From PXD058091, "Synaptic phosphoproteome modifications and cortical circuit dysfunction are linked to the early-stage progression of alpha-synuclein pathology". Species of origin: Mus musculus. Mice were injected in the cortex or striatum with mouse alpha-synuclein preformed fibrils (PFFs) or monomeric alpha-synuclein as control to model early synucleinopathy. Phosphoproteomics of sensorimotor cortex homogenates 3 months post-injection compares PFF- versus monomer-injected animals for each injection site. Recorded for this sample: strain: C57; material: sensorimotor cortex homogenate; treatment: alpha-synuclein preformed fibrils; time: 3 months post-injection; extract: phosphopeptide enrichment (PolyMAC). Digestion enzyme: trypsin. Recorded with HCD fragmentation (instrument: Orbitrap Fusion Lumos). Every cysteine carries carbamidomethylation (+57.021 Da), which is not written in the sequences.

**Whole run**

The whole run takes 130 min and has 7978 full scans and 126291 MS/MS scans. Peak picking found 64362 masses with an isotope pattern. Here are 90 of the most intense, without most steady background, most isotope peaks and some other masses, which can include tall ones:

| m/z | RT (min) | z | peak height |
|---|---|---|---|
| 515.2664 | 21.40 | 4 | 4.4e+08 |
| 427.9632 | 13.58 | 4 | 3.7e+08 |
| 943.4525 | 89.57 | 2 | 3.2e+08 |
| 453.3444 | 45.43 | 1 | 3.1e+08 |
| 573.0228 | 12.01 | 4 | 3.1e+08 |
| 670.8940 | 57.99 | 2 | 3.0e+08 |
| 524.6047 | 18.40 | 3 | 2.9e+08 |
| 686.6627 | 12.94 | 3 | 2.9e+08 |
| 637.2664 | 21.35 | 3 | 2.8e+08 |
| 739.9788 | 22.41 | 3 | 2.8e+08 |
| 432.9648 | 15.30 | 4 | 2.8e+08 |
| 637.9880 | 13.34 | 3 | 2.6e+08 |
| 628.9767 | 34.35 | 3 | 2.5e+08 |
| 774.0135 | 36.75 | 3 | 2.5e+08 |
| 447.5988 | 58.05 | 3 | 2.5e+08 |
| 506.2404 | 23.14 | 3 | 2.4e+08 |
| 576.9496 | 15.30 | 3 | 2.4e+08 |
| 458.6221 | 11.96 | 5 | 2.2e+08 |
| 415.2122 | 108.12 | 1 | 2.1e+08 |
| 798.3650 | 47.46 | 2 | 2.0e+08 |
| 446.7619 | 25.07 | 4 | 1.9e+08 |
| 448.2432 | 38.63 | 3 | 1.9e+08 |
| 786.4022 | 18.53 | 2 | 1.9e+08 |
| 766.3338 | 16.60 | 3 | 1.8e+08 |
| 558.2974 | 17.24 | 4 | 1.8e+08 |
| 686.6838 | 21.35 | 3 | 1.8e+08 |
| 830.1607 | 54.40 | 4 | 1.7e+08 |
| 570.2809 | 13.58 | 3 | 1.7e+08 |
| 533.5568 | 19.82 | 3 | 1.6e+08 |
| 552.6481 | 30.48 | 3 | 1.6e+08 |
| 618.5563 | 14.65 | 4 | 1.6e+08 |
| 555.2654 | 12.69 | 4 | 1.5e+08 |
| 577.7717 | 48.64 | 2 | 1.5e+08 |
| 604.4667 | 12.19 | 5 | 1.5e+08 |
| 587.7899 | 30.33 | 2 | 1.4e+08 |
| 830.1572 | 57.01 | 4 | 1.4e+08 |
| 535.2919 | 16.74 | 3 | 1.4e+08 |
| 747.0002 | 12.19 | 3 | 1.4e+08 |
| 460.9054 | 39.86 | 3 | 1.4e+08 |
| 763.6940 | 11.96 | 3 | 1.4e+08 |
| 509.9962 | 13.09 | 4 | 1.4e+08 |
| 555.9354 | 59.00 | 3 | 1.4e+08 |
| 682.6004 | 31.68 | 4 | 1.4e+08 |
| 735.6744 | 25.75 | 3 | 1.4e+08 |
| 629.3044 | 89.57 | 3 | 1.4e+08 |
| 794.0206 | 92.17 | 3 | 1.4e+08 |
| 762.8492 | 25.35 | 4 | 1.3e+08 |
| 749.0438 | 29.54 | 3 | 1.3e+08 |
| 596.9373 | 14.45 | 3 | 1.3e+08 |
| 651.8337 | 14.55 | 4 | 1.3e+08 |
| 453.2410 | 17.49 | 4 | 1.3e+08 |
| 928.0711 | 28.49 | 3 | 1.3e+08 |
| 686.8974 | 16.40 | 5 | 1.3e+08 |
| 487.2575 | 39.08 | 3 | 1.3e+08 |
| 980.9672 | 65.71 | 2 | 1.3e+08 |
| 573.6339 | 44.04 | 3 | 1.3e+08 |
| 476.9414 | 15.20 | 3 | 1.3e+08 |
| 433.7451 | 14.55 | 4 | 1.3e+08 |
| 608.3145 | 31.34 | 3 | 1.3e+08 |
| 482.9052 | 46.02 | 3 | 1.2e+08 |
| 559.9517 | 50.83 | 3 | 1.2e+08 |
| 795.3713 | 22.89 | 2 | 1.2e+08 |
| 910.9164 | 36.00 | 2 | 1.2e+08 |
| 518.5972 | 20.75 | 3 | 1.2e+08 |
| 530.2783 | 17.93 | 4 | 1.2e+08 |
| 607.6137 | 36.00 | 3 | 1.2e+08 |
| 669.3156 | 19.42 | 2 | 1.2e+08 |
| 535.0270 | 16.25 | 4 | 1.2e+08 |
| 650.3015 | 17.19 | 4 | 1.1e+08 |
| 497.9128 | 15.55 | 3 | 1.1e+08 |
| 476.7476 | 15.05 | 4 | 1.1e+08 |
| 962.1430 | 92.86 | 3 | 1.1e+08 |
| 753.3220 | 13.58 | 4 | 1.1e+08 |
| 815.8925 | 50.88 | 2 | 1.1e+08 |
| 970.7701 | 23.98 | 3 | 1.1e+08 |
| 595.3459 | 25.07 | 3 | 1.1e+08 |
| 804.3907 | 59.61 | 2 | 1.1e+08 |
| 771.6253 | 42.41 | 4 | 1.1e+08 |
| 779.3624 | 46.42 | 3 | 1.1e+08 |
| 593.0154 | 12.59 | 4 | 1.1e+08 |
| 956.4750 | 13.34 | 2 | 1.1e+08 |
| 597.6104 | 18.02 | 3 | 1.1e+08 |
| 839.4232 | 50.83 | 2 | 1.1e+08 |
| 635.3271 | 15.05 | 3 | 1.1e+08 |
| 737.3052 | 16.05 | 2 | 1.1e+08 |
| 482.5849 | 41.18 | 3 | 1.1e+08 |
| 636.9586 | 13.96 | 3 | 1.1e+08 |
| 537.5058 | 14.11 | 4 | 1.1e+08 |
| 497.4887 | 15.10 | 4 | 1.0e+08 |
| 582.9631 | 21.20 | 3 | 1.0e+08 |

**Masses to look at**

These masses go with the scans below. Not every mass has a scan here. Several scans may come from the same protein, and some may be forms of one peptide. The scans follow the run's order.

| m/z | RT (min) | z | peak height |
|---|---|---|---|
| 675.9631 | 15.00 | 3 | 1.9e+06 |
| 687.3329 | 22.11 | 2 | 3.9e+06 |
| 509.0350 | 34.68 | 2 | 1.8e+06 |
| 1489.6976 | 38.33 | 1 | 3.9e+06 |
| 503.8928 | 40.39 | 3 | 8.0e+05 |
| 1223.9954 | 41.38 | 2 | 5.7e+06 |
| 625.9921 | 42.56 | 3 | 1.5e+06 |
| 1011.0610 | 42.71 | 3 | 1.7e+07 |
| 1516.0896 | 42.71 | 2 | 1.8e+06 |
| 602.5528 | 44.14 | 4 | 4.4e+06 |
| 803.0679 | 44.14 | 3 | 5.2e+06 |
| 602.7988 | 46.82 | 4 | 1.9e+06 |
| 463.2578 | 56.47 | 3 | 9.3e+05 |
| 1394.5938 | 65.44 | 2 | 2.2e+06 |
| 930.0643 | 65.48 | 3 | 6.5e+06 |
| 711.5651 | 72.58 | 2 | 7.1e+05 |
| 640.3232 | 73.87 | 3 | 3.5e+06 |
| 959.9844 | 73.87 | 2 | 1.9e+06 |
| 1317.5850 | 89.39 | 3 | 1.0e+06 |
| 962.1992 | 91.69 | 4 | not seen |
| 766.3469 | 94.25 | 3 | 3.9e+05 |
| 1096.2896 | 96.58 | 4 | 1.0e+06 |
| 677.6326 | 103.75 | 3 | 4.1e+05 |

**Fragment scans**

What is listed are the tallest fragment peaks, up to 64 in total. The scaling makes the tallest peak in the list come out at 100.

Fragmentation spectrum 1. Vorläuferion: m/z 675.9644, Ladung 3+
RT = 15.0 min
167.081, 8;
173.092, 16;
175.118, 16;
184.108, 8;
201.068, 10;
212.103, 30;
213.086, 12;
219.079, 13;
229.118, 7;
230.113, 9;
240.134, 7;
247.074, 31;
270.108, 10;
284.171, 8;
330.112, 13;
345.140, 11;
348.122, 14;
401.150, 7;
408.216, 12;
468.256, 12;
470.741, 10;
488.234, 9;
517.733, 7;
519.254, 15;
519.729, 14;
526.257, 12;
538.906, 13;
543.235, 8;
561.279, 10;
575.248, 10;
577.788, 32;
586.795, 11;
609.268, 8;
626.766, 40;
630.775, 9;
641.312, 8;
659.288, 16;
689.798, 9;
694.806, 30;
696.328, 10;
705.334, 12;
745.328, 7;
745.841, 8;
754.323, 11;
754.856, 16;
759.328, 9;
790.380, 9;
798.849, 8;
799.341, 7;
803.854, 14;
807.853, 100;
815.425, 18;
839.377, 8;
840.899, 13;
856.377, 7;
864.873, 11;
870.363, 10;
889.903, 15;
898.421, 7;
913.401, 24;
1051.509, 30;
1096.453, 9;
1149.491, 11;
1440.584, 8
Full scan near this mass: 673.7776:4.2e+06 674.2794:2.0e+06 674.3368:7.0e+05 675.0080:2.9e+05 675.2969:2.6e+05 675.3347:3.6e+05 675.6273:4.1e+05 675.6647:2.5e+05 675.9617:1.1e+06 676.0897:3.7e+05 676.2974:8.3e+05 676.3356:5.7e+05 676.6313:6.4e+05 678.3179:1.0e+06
Peak annotations:
175.118,y1
519.254,y5
517.733,y9(2+)
630.775,y11(2+)
659.288,y12(2+)
694.806,y13(2+)
759.328,y14(2+)
807.853,y15(2+)
864.873,y16(2+)
913.401,y17(2+)
609.268,y17(3+)
754.323,b14(2+)
798.849,y15-H2O(2+)
799.341,y15-NH3(2+)
173.092,a2
212.103,internal GAT-H2O
230.113,internal GAT
345.140,internal DGAT
Best candidate: AEPNPEAGPEERDDGATDR 99%
Source protein: Diacylglycerol kinase zeta (Dgkz, Q80UP3)

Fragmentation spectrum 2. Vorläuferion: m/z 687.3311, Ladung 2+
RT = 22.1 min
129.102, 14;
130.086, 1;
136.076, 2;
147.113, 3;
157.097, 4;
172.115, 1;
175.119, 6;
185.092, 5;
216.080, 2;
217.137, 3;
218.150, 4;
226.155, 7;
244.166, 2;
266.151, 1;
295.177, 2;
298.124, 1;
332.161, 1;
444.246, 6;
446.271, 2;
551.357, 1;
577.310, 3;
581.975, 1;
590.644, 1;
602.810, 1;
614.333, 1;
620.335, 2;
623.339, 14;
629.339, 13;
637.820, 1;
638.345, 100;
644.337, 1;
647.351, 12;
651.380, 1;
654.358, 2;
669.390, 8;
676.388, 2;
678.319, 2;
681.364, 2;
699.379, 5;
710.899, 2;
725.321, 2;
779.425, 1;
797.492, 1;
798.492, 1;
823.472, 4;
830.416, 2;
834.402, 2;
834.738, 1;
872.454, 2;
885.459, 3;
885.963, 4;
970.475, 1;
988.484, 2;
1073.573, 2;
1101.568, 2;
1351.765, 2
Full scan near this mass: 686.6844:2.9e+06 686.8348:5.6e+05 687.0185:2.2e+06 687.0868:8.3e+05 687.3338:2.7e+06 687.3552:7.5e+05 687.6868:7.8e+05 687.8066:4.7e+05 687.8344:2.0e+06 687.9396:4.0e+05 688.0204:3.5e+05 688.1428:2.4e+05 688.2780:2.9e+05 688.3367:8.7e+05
Peak annotations:
175.119,y1
446.271,y4
577.310,b5
699.379,y7-H3PO4
332.161,b3-H2O
830.416,b8-H3PO4
988.484,b10-H3PO4
1101.568,b11-H3PO4
638.345,prec-H3PO4(2+)
678.319,prec-H2O(2+)
157.097,internal PS-CO
185.092,internal PS
136.076,immonium Y
Best candidate: VSYARPSS[+79.9663]ASIR 50% / VSYARPS[+79.9663]SASIR 40%
Too few site-determining ions to place the modification firmly.
Source protein: ELAV-like protein 4 (Elavl4, Q61701) (or a close relative)

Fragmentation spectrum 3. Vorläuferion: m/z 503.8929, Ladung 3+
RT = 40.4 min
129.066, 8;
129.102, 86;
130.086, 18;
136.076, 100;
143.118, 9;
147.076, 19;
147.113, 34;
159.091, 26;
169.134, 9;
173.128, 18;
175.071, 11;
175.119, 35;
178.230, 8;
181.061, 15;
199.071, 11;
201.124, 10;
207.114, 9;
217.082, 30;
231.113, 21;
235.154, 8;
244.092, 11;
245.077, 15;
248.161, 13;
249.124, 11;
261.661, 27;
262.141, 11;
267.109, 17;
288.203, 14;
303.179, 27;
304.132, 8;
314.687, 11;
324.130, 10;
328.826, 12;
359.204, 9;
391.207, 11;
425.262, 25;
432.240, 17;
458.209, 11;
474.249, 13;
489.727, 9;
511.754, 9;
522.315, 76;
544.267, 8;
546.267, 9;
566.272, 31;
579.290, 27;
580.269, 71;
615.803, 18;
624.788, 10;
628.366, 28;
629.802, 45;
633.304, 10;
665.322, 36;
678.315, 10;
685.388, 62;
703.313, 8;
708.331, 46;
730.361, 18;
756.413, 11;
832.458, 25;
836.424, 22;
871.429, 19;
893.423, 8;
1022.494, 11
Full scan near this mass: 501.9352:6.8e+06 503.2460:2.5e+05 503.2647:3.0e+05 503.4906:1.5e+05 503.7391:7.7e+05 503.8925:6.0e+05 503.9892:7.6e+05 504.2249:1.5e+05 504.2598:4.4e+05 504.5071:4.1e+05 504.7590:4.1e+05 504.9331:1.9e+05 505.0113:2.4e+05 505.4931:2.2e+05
Peak annotations:
175.119,y1
303.179,y2
579.290,y4
708.331,y5
836.424,y6
1022.494,y7
511.754,y7(2+)
633.304,y9(2+)
245.077,b2
624.788,y9-NH3(2+)
217.082,a2
159.091,immonium W
Best candidate: DENEWKEFEQR 99%
Source protein: Protein CDV3 (Cdv3, Q4VAA2)

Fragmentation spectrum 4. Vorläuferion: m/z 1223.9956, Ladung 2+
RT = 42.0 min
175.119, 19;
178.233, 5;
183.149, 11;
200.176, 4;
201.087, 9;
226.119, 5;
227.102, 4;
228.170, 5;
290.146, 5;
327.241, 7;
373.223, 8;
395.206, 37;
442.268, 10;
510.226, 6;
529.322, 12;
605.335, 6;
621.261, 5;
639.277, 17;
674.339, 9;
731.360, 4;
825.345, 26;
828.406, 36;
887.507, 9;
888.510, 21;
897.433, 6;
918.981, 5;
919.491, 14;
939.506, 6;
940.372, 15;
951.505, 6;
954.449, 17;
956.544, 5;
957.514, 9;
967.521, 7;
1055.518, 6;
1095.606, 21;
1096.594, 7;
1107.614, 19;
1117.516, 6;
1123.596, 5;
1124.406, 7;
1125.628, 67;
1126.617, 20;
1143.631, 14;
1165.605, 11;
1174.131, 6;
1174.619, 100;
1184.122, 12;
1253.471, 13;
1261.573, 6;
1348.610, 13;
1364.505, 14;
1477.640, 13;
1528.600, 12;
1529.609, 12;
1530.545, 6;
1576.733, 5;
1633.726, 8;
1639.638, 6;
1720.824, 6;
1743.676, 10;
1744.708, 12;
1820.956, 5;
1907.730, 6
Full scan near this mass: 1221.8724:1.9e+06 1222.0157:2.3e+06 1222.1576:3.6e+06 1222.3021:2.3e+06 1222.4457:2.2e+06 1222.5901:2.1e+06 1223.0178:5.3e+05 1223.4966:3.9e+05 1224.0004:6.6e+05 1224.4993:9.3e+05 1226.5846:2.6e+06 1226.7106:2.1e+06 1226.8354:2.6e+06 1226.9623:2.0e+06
Peak annotations:
175.119,y1
290.146,y2
674.339,y5
731.360,y6
828.406,y7
201.087,b2
897.433,y8-H3PO4
954.449,y9-H3PO4
1117.516,y10-H3PO4
1261.573,y12-H3PO4
1348.610,y13-H3PO4
1477.640,y14-H3PO4
1576.733,y15-H3PO4
1633.726,y16-H3PO4
Best candidate: AEAENNSGVESSGYGS[+79.9663]PGPTWDR 99%
Source protein: a variant or close relative of ATP-dependent RNA helicase A (Dhx9, O70133)

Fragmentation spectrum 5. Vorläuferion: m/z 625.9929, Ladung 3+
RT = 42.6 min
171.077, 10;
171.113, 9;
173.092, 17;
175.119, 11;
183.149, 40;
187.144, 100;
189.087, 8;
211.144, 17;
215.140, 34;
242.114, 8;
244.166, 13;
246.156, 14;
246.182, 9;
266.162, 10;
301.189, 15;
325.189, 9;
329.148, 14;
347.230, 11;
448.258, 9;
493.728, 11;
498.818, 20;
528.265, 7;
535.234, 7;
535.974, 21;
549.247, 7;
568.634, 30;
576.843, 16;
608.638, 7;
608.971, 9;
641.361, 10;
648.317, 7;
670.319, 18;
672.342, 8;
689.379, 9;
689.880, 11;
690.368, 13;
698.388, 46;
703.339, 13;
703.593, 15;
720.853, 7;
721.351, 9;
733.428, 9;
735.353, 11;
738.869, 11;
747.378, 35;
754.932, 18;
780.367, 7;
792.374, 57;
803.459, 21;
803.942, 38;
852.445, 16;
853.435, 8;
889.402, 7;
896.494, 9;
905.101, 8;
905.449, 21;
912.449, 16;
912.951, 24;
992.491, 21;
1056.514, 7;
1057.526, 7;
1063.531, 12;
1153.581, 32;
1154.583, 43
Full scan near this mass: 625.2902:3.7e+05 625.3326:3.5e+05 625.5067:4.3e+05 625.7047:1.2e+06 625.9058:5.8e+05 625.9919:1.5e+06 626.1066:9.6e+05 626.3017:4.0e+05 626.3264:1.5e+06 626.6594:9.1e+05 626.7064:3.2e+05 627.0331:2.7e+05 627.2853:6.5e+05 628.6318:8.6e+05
Peak annotations:
246.182,y2
347.230,y3
498.818,y9(2+)
747.378,y13(2+)
852.445,y15(2+)
568.634,y15(3+)
173.092,b2
215.140,y4-NH3(2+)
641.361,y12-H3PO4(2+)
698.388,y13-H3PO4(2+)
738.869,y13-NH3(2+)
754.932,y14-H3PO4(2+)
803.459,y15-H3PO4(2+)
325.189,internal PLN
Best candidate: ATPLNSES[+79.9663]PVRTPVTVK 65% / ATPLNS[+79.9663]ESPVRTPVTVK 20%
Too few site-determining ions to place the modification firmly.
Source protein: C2 domain-containing protein 2 (C2cd2, E9Q3C1)
Probable co-eluting peptide: TLTPGGHAEHDGKPFCHKPCYATLFGPK, 5+, precursor 625.50. Ions: y2 244.166, y3 301.189, y4 448.258, y7 733.428, y8 896.494, y10 1153.581

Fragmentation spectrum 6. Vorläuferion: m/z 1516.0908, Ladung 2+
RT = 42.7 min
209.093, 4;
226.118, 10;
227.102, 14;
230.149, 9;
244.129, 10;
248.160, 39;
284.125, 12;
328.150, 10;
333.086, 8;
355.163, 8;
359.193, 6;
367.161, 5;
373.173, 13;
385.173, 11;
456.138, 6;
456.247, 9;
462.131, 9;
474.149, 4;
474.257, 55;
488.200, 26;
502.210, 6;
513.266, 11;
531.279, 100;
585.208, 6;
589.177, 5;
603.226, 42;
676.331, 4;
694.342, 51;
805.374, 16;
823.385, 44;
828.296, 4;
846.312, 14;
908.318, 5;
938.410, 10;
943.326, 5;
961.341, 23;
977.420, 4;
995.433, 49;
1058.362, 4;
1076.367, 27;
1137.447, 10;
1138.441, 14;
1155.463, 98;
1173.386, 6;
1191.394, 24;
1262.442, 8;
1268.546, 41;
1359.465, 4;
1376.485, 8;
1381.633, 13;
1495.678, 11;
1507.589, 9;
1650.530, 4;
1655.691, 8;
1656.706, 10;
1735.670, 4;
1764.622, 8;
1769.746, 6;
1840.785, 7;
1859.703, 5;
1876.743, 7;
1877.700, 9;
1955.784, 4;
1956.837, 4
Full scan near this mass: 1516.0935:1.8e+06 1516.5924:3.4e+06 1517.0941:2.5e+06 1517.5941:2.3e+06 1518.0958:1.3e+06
Peak annotations:
248.160,y2
474.257,y4
531.279,y5
694.342,y6
823.385,y7
938.410,y8
995.433,y9
1155.463,y10
1268.546,y11
1381.633,y12
1495.678,y13
1769.746,y15
1840.785,y16
244.129,b2
373.173,b3
488.200,b4
603.226,b5
846.312,b8
961.341,b9
1076.367,b10
1191.394,b11
1262.442,b12
1376.485,b13
230.149,y2-H2O
359.193,y3-H2O
456.247,y4-H2O
513.266,y5-H2O
676.331,y6-H2O
805.374,y7-H2O
977.420,y9-H2O
1137.447,y10-H2O
1138.441,y10-NH3
226.118,b2-H2O
227.102,b2-NH3
355.163,b3-H2O
828.296,b8-H2O
943.326,b9-H2O
1058.362,b10-H2O
1173.386,b11-H2O
1859.703,b17-NH3
1507.589,prec-NH3(2+)
284.125,internal GPE
328.150,internal PET
333.086,internal CGD
385.173,internal GPET
462.131,internal CGDE
502.210,internal NCNL
Best candidate: DKEDDGGEDDDANCNLICGDEYGPETK 99%
Source protein: ATP-dependent RNA helicase A (Dhx9, O70133)

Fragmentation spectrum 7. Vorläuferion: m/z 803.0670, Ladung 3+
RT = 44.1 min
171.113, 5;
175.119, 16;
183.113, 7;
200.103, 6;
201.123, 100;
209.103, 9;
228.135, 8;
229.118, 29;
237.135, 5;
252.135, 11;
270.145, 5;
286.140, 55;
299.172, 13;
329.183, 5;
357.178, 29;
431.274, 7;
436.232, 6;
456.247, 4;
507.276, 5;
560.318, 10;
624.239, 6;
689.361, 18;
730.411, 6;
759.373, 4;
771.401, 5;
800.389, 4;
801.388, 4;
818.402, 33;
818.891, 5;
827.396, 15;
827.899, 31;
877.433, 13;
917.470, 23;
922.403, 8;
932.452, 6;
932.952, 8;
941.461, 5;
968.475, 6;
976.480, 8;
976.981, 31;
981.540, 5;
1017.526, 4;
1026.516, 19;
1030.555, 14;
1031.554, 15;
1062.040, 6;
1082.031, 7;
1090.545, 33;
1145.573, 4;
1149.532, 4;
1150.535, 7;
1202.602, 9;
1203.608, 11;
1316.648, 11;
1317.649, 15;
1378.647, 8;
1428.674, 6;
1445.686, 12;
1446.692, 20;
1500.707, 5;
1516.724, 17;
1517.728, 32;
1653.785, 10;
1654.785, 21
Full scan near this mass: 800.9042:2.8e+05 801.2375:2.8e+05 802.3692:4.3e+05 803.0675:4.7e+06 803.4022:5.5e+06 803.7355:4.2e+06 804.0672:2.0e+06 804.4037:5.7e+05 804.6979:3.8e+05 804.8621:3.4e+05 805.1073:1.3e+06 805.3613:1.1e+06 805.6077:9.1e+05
Peak annotations:
175.119,y1
431.274,y3
560.318,y4
689.361,y5
818.402,y6
917.470,y7
1030.555,y8
1145.573,y9
1202.602,y10
1316.648,y11
1445.686,y12
1516.724,y13
1653.785,y14
827.396,y14(2+)
976.480,y17(2+)
229.118,b2
286.140,b3
357.178,b4
456.247,b5
800.389,y6-H2O
1428.674,y12-NH3
818.891,y14-NH3(2+)
932.452,y16-NH3(2+)
201.123,a2
329.183,a4
171.113,internal LG
200.103,internal AQ
209.103,internal HA
228.135,internal QV
237.135,internal VH
299.172,internal VAQ
436.232,internal AQVH
932.952,y16-NH3(2+) 13C
1031.554,y8 13C
1203.608,y10 13C
1317.649,y11 13C
1446.692,y12 13C
Best candidate: DLGAVAQVHAENGDIVEEEQKR 99%
Source protein: Dihydropyrimidinase-related protein 4 (Dpysl4, O35098)

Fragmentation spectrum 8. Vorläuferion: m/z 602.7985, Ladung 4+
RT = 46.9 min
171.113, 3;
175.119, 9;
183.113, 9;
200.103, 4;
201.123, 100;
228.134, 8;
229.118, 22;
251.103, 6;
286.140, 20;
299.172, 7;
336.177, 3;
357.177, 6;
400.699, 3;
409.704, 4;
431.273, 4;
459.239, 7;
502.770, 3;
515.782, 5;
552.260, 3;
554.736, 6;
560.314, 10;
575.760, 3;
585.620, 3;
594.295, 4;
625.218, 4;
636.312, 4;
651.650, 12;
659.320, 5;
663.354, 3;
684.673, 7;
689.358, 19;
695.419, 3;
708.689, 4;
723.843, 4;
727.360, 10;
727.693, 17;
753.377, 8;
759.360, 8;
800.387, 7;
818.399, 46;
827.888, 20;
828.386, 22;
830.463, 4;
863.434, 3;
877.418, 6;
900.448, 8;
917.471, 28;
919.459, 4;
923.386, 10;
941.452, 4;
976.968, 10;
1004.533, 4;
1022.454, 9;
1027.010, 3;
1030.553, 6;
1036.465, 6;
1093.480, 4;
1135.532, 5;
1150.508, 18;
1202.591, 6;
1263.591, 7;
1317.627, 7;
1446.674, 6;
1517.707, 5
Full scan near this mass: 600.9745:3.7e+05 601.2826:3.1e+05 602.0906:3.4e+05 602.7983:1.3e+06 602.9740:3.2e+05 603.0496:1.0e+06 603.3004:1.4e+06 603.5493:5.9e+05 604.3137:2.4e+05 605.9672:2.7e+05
Relative to scan 7, the neutral mass is about 0.99 Da heavier. Shared peaks include that scan's y1, y3, y4, y5, y6, y7, y8 and y10. Moved by the same mass, divided by the ion's charge: scan 7's y11 to 1317.627, y12 to 1446.674, y13 to 1517.707, y14(2+) to 827.888, y17(2+) to 976.968.
Peak annotations:
175.119,y1
431.273,y3
560.314,y4
689.358,y5
818.399,y6
409.704,y6(2+)
917.471,y7
459.239,y7(2+)
1030.553,y8
515.782,y8(2+)
1202.591,y10
1317.627,y11
659.320,y11(2+)
1446.674,y12
723.843,y12(2+)
1517.707,y13
759.360,y13(2+)
827.888,y14(2+)
552.260,y14(3+)
877.418,y15(2+)
941.452,y16(2+)
976.968,y17(2+)
651.650,y17(3+)
684.673,y18(3+)
727.360,y20(3+)
229.118,b2
286.140,b3
357.177,b4
1263.591,b13
336.177,y5-H2O(2+)
800.387,y6-H2O
400.699,y6-H2O(2+)
900.448,y7-NH3
201.123,a2
171.113,internal LG
200.103,internal AQ
228.134,internal QV
299.172,internal VAQ
727.693,y20(3+) 13C
828.386,y14(2+) 13C
Best candidate: DLGAVAQVHAEN[+0.9840]GDIVEEEQKR 98%
Source protein: Dihydropyrimidinase-related protein 4 (Dpysl4, O35098)

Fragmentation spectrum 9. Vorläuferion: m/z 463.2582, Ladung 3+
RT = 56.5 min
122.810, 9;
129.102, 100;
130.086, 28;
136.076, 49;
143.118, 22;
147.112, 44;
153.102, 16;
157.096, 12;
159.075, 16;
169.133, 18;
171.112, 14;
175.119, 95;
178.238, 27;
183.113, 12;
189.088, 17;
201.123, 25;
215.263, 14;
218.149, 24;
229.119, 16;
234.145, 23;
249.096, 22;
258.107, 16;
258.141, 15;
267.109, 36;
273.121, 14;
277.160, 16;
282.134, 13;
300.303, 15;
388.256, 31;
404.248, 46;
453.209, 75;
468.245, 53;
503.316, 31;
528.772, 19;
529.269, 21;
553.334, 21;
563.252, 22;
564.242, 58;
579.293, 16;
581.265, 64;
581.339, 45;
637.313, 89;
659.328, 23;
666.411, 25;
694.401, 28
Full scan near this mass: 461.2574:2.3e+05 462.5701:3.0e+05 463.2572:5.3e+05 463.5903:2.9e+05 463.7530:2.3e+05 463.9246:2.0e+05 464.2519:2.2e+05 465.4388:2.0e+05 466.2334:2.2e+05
Peak annotations: no assignments
Best candidate: unidentified

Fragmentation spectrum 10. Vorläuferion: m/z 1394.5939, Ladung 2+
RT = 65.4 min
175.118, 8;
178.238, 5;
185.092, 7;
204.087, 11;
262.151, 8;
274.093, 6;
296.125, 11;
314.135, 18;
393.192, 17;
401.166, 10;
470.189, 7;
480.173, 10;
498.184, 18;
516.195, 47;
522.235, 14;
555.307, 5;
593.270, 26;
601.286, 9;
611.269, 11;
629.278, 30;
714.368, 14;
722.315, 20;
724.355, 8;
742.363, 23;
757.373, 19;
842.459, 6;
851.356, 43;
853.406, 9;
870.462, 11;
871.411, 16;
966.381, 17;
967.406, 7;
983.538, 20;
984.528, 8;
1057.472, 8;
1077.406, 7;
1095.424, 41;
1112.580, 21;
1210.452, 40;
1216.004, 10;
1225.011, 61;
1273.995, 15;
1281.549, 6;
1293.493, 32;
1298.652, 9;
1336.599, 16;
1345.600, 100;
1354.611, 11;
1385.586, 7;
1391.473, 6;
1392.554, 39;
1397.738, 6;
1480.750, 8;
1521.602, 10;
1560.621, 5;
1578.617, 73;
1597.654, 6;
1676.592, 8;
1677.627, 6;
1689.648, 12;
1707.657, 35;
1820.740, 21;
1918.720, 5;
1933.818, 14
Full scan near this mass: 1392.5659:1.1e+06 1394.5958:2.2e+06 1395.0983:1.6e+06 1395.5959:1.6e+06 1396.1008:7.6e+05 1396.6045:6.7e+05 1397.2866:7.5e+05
Peak annotations:
175.118,y1
262.151,y2
393.192,y3
522.235,y4
593.270,y5
722.315,y6
851.356,y7
966.381,y8
1095.424,y9
1210.452,y10
1391.473,y11
1676.592,y14
1918.720,y16
1273.995,y22(2+)
555.307,b5
757.373,b7
870.462,b8
983.538,b9
1112.580,b10
1298.652,b12
1077.406,y9-H2O
1293.493,y11-H3PO4
1392.554,y12-H3PO4
1521.602,y13-H3PO4
1578.617,y14-H3PO4
1707.657,y15-H3PO4
1820.740,y16-H3PO4
1933.818,y17-H3PO4
967.406,y17-H3PO4(2+)
1225.011,y22-H3PO4(2+)
1281.549,y23-H3PO4(2+)
1480.750,b14-H3PO4
842.459,a8
1345.600,prec-H3PO4(2+)
1385.586,prec-H2O(2+)
185.092,internal PS
296.125,internal PSE-H2O
314.135,internal PSE
401.166,internal PSES
516.195,internal PSESD
629.278,internal PSESDL
Best candidate: KLPSESDLLEGEVT[+79.9663]DEDEEAEMSR 99%
Source protein: Inactive phospholipase C-like protein 1 (Plcl1, Q3USB7)

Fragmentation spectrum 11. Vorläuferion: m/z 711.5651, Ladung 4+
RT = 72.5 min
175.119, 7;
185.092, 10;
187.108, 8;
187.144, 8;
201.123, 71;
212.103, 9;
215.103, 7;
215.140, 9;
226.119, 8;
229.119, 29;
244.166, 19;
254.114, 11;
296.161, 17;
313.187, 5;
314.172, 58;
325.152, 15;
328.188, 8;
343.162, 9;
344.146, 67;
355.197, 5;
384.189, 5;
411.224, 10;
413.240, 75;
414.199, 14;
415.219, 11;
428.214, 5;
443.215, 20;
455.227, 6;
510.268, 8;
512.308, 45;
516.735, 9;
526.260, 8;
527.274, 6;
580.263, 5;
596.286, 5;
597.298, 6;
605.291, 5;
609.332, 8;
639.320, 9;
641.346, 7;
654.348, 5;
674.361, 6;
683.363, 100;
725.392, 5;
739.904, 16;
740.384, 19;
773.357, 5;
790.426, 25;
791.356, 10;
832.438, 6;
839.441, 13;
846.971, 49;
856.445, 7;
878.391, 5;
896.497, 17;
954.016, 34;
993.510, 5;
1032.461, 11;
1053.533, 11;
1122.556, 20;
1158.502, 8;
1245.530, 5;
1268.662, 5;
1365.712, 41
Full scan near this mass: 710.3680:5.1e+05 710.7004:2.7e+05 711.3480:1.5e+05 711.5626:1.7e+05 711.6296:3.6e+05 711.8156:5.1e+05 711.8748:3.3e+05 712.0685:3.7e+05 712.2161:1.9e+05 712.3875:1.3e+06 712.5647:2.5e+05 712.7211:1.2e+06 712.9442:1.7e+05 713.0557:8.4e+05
Peak annotations:
605.291,y7
791.356,y9
878.391,y10
1032.461,y12
516.735,y12(2+)
185.092,b2
343.162,b4
414.199,b5
1158.502,y14-H2O
1245.530,y15-H2O
254.114,b3-H2O
325.152,b4-H2O
Best candidate: [+42.0106]-AASAAAT[+79.9663]AAASAATAASAASGSPGSGEGSAGGEK 30% / [+42.0106]-AASAAATAAASAATAASAASGS[+79.9663]PGSGEGSAGGEK 10% / [+42.0106]-AASAAATAAAS[+79.9663]AATAASAASGSPGSGEGSAGGEK 10%
Too few site-determining ions to place the modification firmly.
Source protein: Transcription intermediary factor 1-beta (Trim28, Q62318), if the peptide is right
Probable co-eluting peptide: DLDVITIPSKDVVMVHEPK, 3+, precursor 712.39. Ions: b2 229.119, y2 244.166, b3 344.146, b4 443.215, y4 510.268, y7 839.441, y11 1268.662

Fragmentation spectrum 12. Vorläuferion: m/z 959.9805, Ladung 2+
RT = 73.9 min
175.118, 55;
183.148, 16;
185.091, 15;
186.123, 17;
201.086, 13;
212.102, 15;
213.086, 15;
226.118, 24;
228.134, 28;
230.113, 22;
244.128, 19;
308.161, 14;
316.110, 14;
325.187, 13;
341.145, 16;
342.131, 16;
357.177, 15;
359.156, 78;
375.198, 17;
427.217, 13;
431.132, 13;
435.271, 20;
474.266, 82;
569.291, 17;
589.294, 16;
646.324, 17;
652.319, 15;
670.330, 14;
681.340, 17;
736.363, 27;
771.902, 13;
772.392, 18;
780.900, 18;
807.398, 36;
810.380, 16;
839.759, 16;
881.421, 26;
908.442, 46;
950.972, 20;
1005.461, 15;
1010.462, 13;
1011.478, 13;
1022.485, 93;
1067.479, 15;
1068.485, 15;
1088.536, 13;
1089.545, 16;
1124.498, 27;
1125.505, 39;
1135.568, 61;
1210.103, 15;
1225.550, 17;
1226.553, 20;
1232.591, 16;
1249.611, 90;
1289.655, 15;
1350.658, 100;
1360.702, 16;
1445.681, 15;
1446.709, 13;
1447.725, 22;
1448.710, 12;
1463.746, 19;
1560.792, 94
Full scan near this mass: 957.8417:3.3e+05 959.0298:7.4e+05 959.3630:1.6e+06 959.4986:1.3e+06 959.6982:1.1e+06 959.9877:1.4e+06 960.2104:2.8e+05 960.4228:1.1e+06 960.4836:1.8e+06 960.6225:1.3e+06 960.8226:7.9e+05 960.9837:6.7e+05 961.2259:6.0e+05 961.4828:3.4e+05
Peak annotations:
175.118,y1
375.198,y3
474.266,y4
589.294,y5
736.363,y6
807.398,y7
908.442,y8
1022.485,y9
1135.568,y10
1249.611,y11
1350.658,y12
1463.746,y13
1560.792,y14
780.900,y14(2+)
244.128,b2
359.156,b3
569.291,b5
670.330,b6
1445.681,b13
1005.461,y9-NH3
1232.591,y11-NH3
1446.709,y13-NH3
771.902,y14-H2O(2+)
772.392,y14-NH3(2+)
226.118,b2-H2O
341.145,b3-H2O
342.131,b3-NH3
652.319,b6-H2O
950.972,prec-H2O(2+)
185.091,internal DP-CO
201.086,internal AE
213.086,internal DP
228.134,internal NL
427.217,internal DPLT
Best candidate: KDDPLTNLNTAFDVAER 99%
Source protein: Alpha-actinin-1 (Actn1, Q7TPR4)

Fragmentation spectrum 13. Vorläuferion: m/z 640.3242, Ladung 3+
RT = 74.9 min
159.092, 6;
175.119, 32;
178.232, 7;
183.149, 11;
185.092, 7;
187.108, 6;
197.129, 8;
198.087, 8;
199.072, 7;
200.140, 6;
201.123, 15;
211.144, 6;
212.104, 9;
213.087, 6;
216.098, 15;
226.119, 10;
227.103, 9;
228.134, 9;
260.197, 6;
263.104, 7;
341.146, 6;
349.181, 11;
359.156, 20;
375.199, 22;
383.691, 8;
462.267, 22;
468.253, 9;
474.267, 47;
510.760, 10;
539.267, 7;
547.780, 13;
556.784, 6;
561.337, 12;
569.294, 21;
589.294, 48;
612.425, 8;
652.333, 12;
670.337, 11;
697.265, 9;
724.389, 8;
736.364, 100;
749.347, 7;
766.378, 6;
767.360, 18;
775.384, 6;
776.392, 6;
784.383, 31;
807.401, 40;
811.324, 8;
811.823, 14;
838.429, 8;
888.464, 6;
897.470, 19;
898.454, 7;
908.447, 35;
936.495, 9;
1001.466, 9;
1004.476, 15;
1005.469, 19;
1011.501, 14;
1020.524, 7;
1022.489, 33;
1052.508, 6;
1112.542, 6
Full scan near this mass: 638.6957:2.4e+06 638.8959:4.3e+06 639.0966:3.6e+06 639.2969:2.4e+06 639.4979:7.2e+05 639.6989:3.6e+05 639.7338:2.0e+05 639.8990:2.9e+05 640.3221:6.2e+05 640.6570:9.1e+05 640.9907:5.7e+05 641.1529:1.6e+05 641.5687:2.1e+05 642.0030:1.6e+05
The same neutral mass as scan 12, in a different charge state. Recurring here: that scan's y1, y3, y4, y5, y6, y7, y8 and y9.
Peak annotations:
175.119,y1
375.199,y3
474.267,y4
589.294,y5
736.364,y6
807.401,y7
908.447,y8
1022.489,y9
359.156,b3
569.294,b5
670.337,b6
784.383,b7
897.470,b8
1011.501,b9
556.784,b10(2+)
1004.476,y9-H2O
1005.469,y9-NH3
226.119,b2-H2O
227.103,b2-NH3
341.146,b3-H2O
652.333,b6-H2O
766.378,b7-H2O
767.360,b7-NH3
383.691,b7-H2O(2+)
547.780,b10-H2O(2+)
183.149,internal PL-CO
185.092,internal DP-CO
198.087,internal TN-H2O
200.140,internal NL-CO
211.144,internal PL
213.087,internal DP
216.098,internal TN
228.134,internal NL
263.104,internal FD
Best candidate: KDDPLTNLNTAFDVAER 99%
Source protein: Alpha-actinin-1 (Actn1, Q7TPR4)

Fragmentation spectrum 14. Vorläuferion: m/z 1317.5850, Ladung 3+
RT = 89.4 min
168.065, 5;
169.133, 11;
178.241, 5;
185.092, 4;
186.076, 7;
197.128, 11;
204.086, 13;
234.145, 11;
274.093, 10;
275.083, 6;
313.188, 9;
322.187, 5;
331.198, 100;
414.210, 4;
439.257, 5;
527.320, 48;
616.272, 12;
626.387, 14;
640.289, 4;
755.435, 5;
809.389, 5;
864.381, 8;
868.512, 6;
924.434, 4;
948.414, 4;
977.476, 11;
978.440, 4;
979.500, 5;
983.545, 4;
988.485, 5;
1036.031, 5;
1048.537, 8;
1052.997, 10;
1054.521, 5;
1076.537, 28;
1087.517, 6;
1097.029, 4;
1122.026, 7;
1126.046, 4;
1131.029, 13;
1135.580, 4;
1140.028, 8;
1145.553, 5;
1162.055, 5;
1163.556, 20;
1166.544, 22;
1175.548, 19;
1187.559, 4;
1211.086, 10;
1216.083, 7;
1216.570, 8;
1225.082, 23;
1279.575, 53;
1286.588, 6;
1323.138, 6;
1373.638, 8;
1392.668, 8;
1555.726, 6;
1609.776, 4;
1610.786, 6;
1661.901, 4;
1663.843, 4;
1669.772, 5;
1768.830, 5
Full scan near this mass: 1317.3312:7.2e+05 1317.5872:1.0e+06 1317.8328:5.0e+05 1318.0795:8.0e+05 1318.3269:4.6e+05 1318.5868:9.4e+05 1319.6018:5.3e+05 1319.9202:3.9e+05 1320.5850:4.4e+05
Peak annotations:
322.187,y2
809.389,y6
1279.575,y10
640.289,y10(2+)
1392.668,y11
1555.726,y12
1669.772,y13
1768.830,y14
275.083,b2
1097.029,y18-NH3(2+)
Best candidate: NCPS[+79.9663]PMQTGAATDDSKTNLIVNYLPQNMTQEEFR 40% / NCPSPMQTGAATDDS[+79.9663]KTNLIVNYLPQNMTQEEFR 5% / NCPSPMQT[+79.9663]GAATDDSKTNLIVNYLPQNMTQEEFR 5%
Too few site-determining ions to place the modification firmly.
Source protein: ELAV-like protein 4 (Elavl4, Q61701), if the peptide is right

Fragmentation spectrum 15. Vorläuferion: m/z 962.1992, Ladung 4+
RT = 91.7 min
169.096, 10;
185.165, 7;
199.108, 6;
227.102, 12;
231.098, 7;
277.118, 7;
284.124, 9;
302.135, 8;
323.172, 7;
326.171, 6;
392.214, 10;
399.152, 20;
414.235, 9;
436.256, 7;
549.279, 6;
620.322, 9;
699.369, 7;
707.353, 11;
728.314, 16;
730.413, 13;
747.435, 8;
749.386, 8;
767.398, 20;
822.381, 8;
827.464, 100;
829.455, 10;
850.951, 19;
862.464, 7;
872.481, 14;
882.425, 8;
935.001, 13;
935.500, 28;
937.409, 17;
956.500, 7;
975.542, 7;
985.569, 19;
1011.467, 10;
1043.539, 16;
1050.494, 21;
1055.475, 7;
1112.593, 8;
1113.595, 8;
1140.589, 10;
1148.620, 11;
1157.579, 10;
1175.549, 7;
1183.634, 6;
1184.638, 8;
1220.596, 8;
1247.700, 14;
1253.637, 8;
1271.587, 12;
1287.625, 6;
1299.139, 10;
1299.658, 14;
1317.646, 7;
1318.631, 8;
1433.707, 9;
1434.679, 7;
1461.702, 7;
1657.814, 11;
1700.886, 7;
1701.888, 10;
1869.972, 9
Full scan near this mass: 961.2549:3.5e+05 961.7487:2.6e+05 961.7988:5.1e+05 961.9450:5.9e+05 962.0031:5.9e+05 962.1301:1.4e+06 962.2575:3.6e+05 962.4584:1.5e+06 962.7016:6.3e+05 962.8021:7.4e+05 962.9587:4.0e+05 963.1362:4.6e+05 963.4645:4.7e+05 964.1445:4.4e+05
Peak annotations:
549.279,y4
620.322,y5
707.353,y6
822.381,y7
937.409,y8
1050.494,y9
1220.596,y11
1317.646,y12
1461.702,y14
1657.814,y16
1299.658,y12-H2O
Best candidate: LAS[+79.9663]PS[+79.9663]GSTSSGLEVVAPEVTSAPVSGPGILDDSATICR via the M+1 peak 10% / LAS[+79.9663]PSGS[+79.9663]TSSGLEVVAPEVTSAPVSGPGILDDSATICR via the M+1 peak 10% / LAS[+79.9663]PSGSTS[+79.9663]SGLEVVAPEVTSAPVSGPGILDDSATICR via the M+1 peak 10% / LAS[+79.9663]PSGSTSS[+79.9663]GLEVVAPEVTSAPVSGPGILDDSATICR via the M+1 peak 10%
Too few site-determining ions to place the modification firmly.
Source protein: Transcription intermediary factor 1-beta (Trim28, Q62318), if the peptide is right

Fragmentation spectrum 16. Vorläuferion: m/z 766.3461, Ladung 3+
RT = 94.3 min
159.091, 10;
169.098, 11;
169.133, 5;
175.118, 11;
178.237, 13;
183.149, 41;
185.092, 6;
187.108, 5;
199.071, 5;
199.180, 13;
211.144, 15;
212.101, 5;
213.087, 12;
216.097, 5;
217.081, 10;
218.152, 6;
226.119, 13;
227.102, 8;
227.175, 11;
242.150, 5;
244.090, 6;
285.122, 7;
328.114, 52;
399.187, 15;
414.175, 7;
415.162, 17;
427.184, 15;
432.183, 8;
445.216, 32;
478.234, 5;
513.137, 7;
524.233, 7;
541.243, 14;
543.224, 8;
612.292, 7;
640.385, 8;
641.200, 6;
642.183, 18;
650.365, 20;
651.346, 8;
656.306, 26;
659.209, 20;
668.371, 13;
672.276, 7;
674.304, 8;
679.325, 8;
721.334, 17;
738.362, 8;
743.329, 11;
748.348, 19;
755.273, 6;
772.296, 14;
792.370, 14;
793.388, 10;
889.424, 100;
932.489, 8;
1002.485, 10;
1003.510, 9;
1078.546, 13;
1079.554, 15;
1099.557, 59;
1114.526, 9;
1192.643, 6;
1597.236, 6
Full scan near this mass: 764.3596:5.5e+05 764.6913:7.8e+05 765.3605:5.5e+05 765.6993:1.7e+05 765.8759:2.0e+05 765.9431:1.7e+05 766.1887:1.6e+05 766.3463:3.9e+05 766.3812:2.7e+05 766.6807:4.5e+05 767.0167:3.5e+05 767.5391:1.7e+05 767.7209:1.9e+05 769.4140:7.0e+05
Peak annotations:
218.152,y2
478.234,y4
721.334,y6
792.370,y7
889.424,y8
445.216,y8(2+)
1099.557,y10
216.097,b2
659.209,b5
772.296,b6
199.071,b2-NH3
285.122,b3-H3PO4
432.183,b4-H3PO4
513.137,b4-NH3
641.200,b5-H2O
642.183,b5-NH3
755.273,b6-NH3
226.119,internal PAG
328.114,internal PDD
427.184,internal PDDV
524.233,internal PDDVP
541.243,internal PAGWE
159.091,immonium W
Best candidate: QSS[+79.9663]FEIPDDVPLPAGWEMAK 95%
Source protein: Transcriptional coactivator YAP1 (Yap1, P46938)

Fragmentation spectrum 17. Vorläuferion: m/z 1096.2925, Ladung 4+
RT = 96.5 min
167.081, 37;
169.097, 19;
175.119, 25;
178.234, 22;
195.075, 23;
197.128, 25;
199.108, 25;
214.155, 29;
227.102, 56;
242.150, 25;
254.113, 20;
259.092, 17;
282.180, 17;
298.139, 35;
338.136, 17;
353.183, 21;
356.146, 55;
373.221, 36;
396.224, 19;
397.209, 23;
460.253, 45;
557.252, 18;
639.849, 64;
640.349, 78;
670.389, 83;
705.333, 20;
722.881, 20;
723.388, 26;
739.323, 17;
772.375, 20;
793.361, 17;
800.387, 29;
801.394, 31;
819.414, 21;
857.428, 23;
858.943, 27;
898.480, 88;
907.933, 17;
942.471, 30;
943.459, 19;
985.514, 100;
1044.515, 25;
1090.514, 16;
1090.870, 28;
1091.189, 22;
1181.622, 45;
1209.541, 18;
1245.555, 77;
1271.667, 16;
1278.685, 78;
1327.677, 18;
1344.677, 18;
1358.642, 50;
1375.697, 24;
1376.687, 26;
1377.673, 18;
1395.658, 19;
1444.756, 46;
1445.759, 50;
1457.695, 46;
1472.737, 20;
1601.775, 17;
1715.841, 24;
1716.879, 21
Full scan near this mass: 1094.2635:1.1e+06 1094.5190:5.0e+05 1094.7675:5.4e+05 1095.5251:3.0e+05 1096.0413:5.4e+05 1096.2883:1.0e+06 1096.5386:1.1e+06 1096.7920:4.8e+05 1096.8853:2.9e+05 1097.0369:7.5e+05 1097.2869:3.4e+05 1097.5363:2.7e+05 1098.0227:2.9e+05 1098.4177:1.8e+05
Peak annotations:
175.119,y1
373.221,y3
460.253,y4
670.389,y6
898.480,y8
985.514,y9
1181.622,y11
1278.685,y12
639.849,y12(2+)
242.150,b2
1376.687,b25(2+)
1444.756,y14-H3PO4
722.881,y14-H3PO4(2+)
396.224,b4-H2O
397.209,b4-NH3
800.387,b14-H2O(2+)
857.428,b15-NH3(2+)
942.471,b17-NH3(2+)
214.155,a2
197.128,internal PV
199.108,internal PT
227.102,internal PE
259.092,internal EE
338.136,internal PEE-H2O
356.146,internal PEE
705.333,internal PHNVQE
640.349,y12(2+) 13C
723.388,y14-H3PO4(2+) 13C
1445.759,y14-H3PO4 13C
Best candidate: QLTACPELPHNVQEILGLAQPEEPSSPS[+79.9663]PPVSPMPLSPTR via the M+1 peak 85%
Source protein: TBC1 domain family member 17 (Tbc1d17, Q8BYH7)

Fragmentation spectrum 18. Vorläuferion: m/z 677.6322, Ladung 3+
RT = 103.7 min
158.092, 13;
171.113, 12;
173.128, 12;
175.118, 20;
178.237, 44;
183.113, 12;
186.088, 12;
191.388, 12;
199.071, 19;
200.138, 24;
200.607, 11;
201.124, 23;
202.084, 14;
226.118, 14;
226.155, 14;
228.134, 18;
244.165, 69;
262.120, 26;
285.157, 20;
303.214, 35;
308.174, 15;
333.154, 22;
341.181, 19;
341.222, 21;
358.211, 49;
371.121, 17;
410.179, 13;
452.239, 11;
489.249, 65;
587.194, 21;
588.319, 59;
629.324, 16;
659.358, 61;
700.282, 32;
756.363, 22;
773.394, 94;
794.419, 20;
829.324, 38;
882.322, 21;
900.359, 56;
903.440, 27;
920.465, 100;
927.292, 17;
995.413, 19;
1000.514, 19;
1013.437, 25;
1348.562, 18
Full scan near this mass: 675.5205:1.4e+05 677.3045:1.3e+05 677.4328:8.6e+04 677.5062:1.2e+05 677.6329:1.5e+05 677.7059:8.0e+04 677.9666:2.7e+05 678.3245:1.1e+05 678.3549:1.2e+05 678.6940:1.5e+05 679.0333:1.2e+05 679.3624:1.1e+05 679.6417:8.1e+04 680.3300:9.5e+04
Peak annotations:
244.165,y2
358.211,y3
489.249,y4
588.319,y5
659.358,y6
773.394,y7
920.465,y8
927.292,b8
226.155,y2-H2O
341.181,y3-NH3
756.363,y7-NH3
903.440,y8-NH3
371.121,b4-H3PO4
587.194,b6-H3PO4
700.282,b7-H3PO4
829.324,b8-H3PO4
900.359,b9-H3PO4
1013.437,b10-H3PO4
158.092,internal NA-CO
171.113,internal AV
186.088,internal NA
262.120,internal FN
285.157,internal NAV
333.154,internal FNA
Best candidate: GDS[+79.9663]ETDLEALFNAVMNPK 70% / GDSET[+79.9663]DLEALFNAVMNPK 30%
Too few site-determining ions to place the modification firmly.
Source protein: Transcriptional coactivator YAP1 (Yap1, P46938)

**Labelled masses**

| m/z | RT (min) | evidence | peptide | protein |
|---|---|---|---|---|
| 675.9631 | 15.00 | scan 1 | AEPNPEAGPEERDDGATDR | Dgkz |
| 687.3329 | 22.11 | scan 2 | VSYARPSS[+79.9663]ASIR (site uncertain) | Elavl4 (or a close relative) |
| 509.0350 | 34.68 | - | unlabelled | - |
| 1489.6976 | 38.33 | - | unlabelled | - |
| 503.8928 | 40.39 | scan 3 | DENEWKEFEQR | Cdv3 |
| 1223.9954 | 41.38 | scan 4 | AEAENNSGVESSGYGS[+79.9663]PGPTWDR | a variant or close relative of Dhx9 |
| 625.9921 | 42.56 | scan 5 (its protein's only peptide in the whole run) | ATPLNSES[+79.9663]PVRTPVTVK (site uncertain) | C2cd2 (rests on one peptide) |
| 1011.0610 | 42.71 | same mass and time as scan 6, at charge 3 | DKEDDGGEDDDANCNLICGDEYGPETK | Dhx9 |
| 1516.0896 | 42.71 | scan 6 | DKEDDGGEDDDANCNLICGDEYGPETK | Dhx9 |
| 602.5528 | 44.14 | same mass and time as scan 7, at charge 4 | DLGAVAQVHAENGDIVEEEQKR | Dpysl4 |
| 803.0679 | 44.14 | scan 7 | DLGAVAQVHAENGDIVEEEQKR | Dpysl4 |
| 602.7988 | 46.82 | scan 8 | DLGAVAQVHAEN[+0.9840]GDIVEEEQKR | Dpysl4 |
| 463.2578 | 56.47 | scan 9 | unlabelled | - |
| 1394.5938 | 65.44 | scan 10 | KLPSESDLLEGEVT[+79.9663]DEDEEAEMSR | Plcl1 |
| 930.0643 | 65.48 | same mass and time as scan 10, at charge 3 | KLPSESDLLEGEVT[+79.9663]DEDEEAEMSR | Plcl1 |
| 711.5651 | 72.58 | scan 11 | [+42.0106]-AASAAAT[+79.9663]AAASAATAASAASGSPGSGEGSAGGEK (only a guess) | Trim28, if the peptide is right |
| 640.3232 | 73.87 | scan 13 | KDDPLTNLNTAFDVAER | Actn1 |
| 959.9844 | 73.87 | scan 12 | KDDPLTNLNTAFDVAER | Actn1 |
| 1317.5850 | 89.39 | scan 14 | NCPS[+79.9663]PMQTGAATDDSKTNLIVNYLPQNMTQEEFR (only a guess) | Elavl4, if the peptide is right |
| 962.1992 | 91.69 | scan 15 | LAS[+79.9663]PS[+79.9663]GSTSSGLEVVAPEVTSAPVSGPGILDDSATICR via the M+1 peak (only a guess) | Trim28, if the peptide is right |
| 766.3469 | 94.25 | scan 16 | QSS[+79.9663]FEIPDDVPLPAGWEMAK | Yap1 |
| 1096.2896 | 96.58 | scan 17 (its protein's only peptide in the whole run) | QLTACPELPHNVQEILGLAQPEEPSSPS[+79.9663]PPVSPMPLSPTR via the M+1 peak | Tbc1d17 (rests on one peptide) |
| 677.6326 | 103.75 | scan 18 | GDS[+79.9663]ETDLEALFNAVMNPK (site uncertain) | Yap1 |

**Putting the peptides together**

- Scans 4 and 6: 2 peptides of ATP-dependent RNA helicase A (Dhx9, O70133) or of its close relatives.
- Scans 16 and 18: 2 peptides of Transcriptional coactivator YAP1 (Yap1, P46938). These scans cover residues 44-61 and 147-166 of its 488 residues.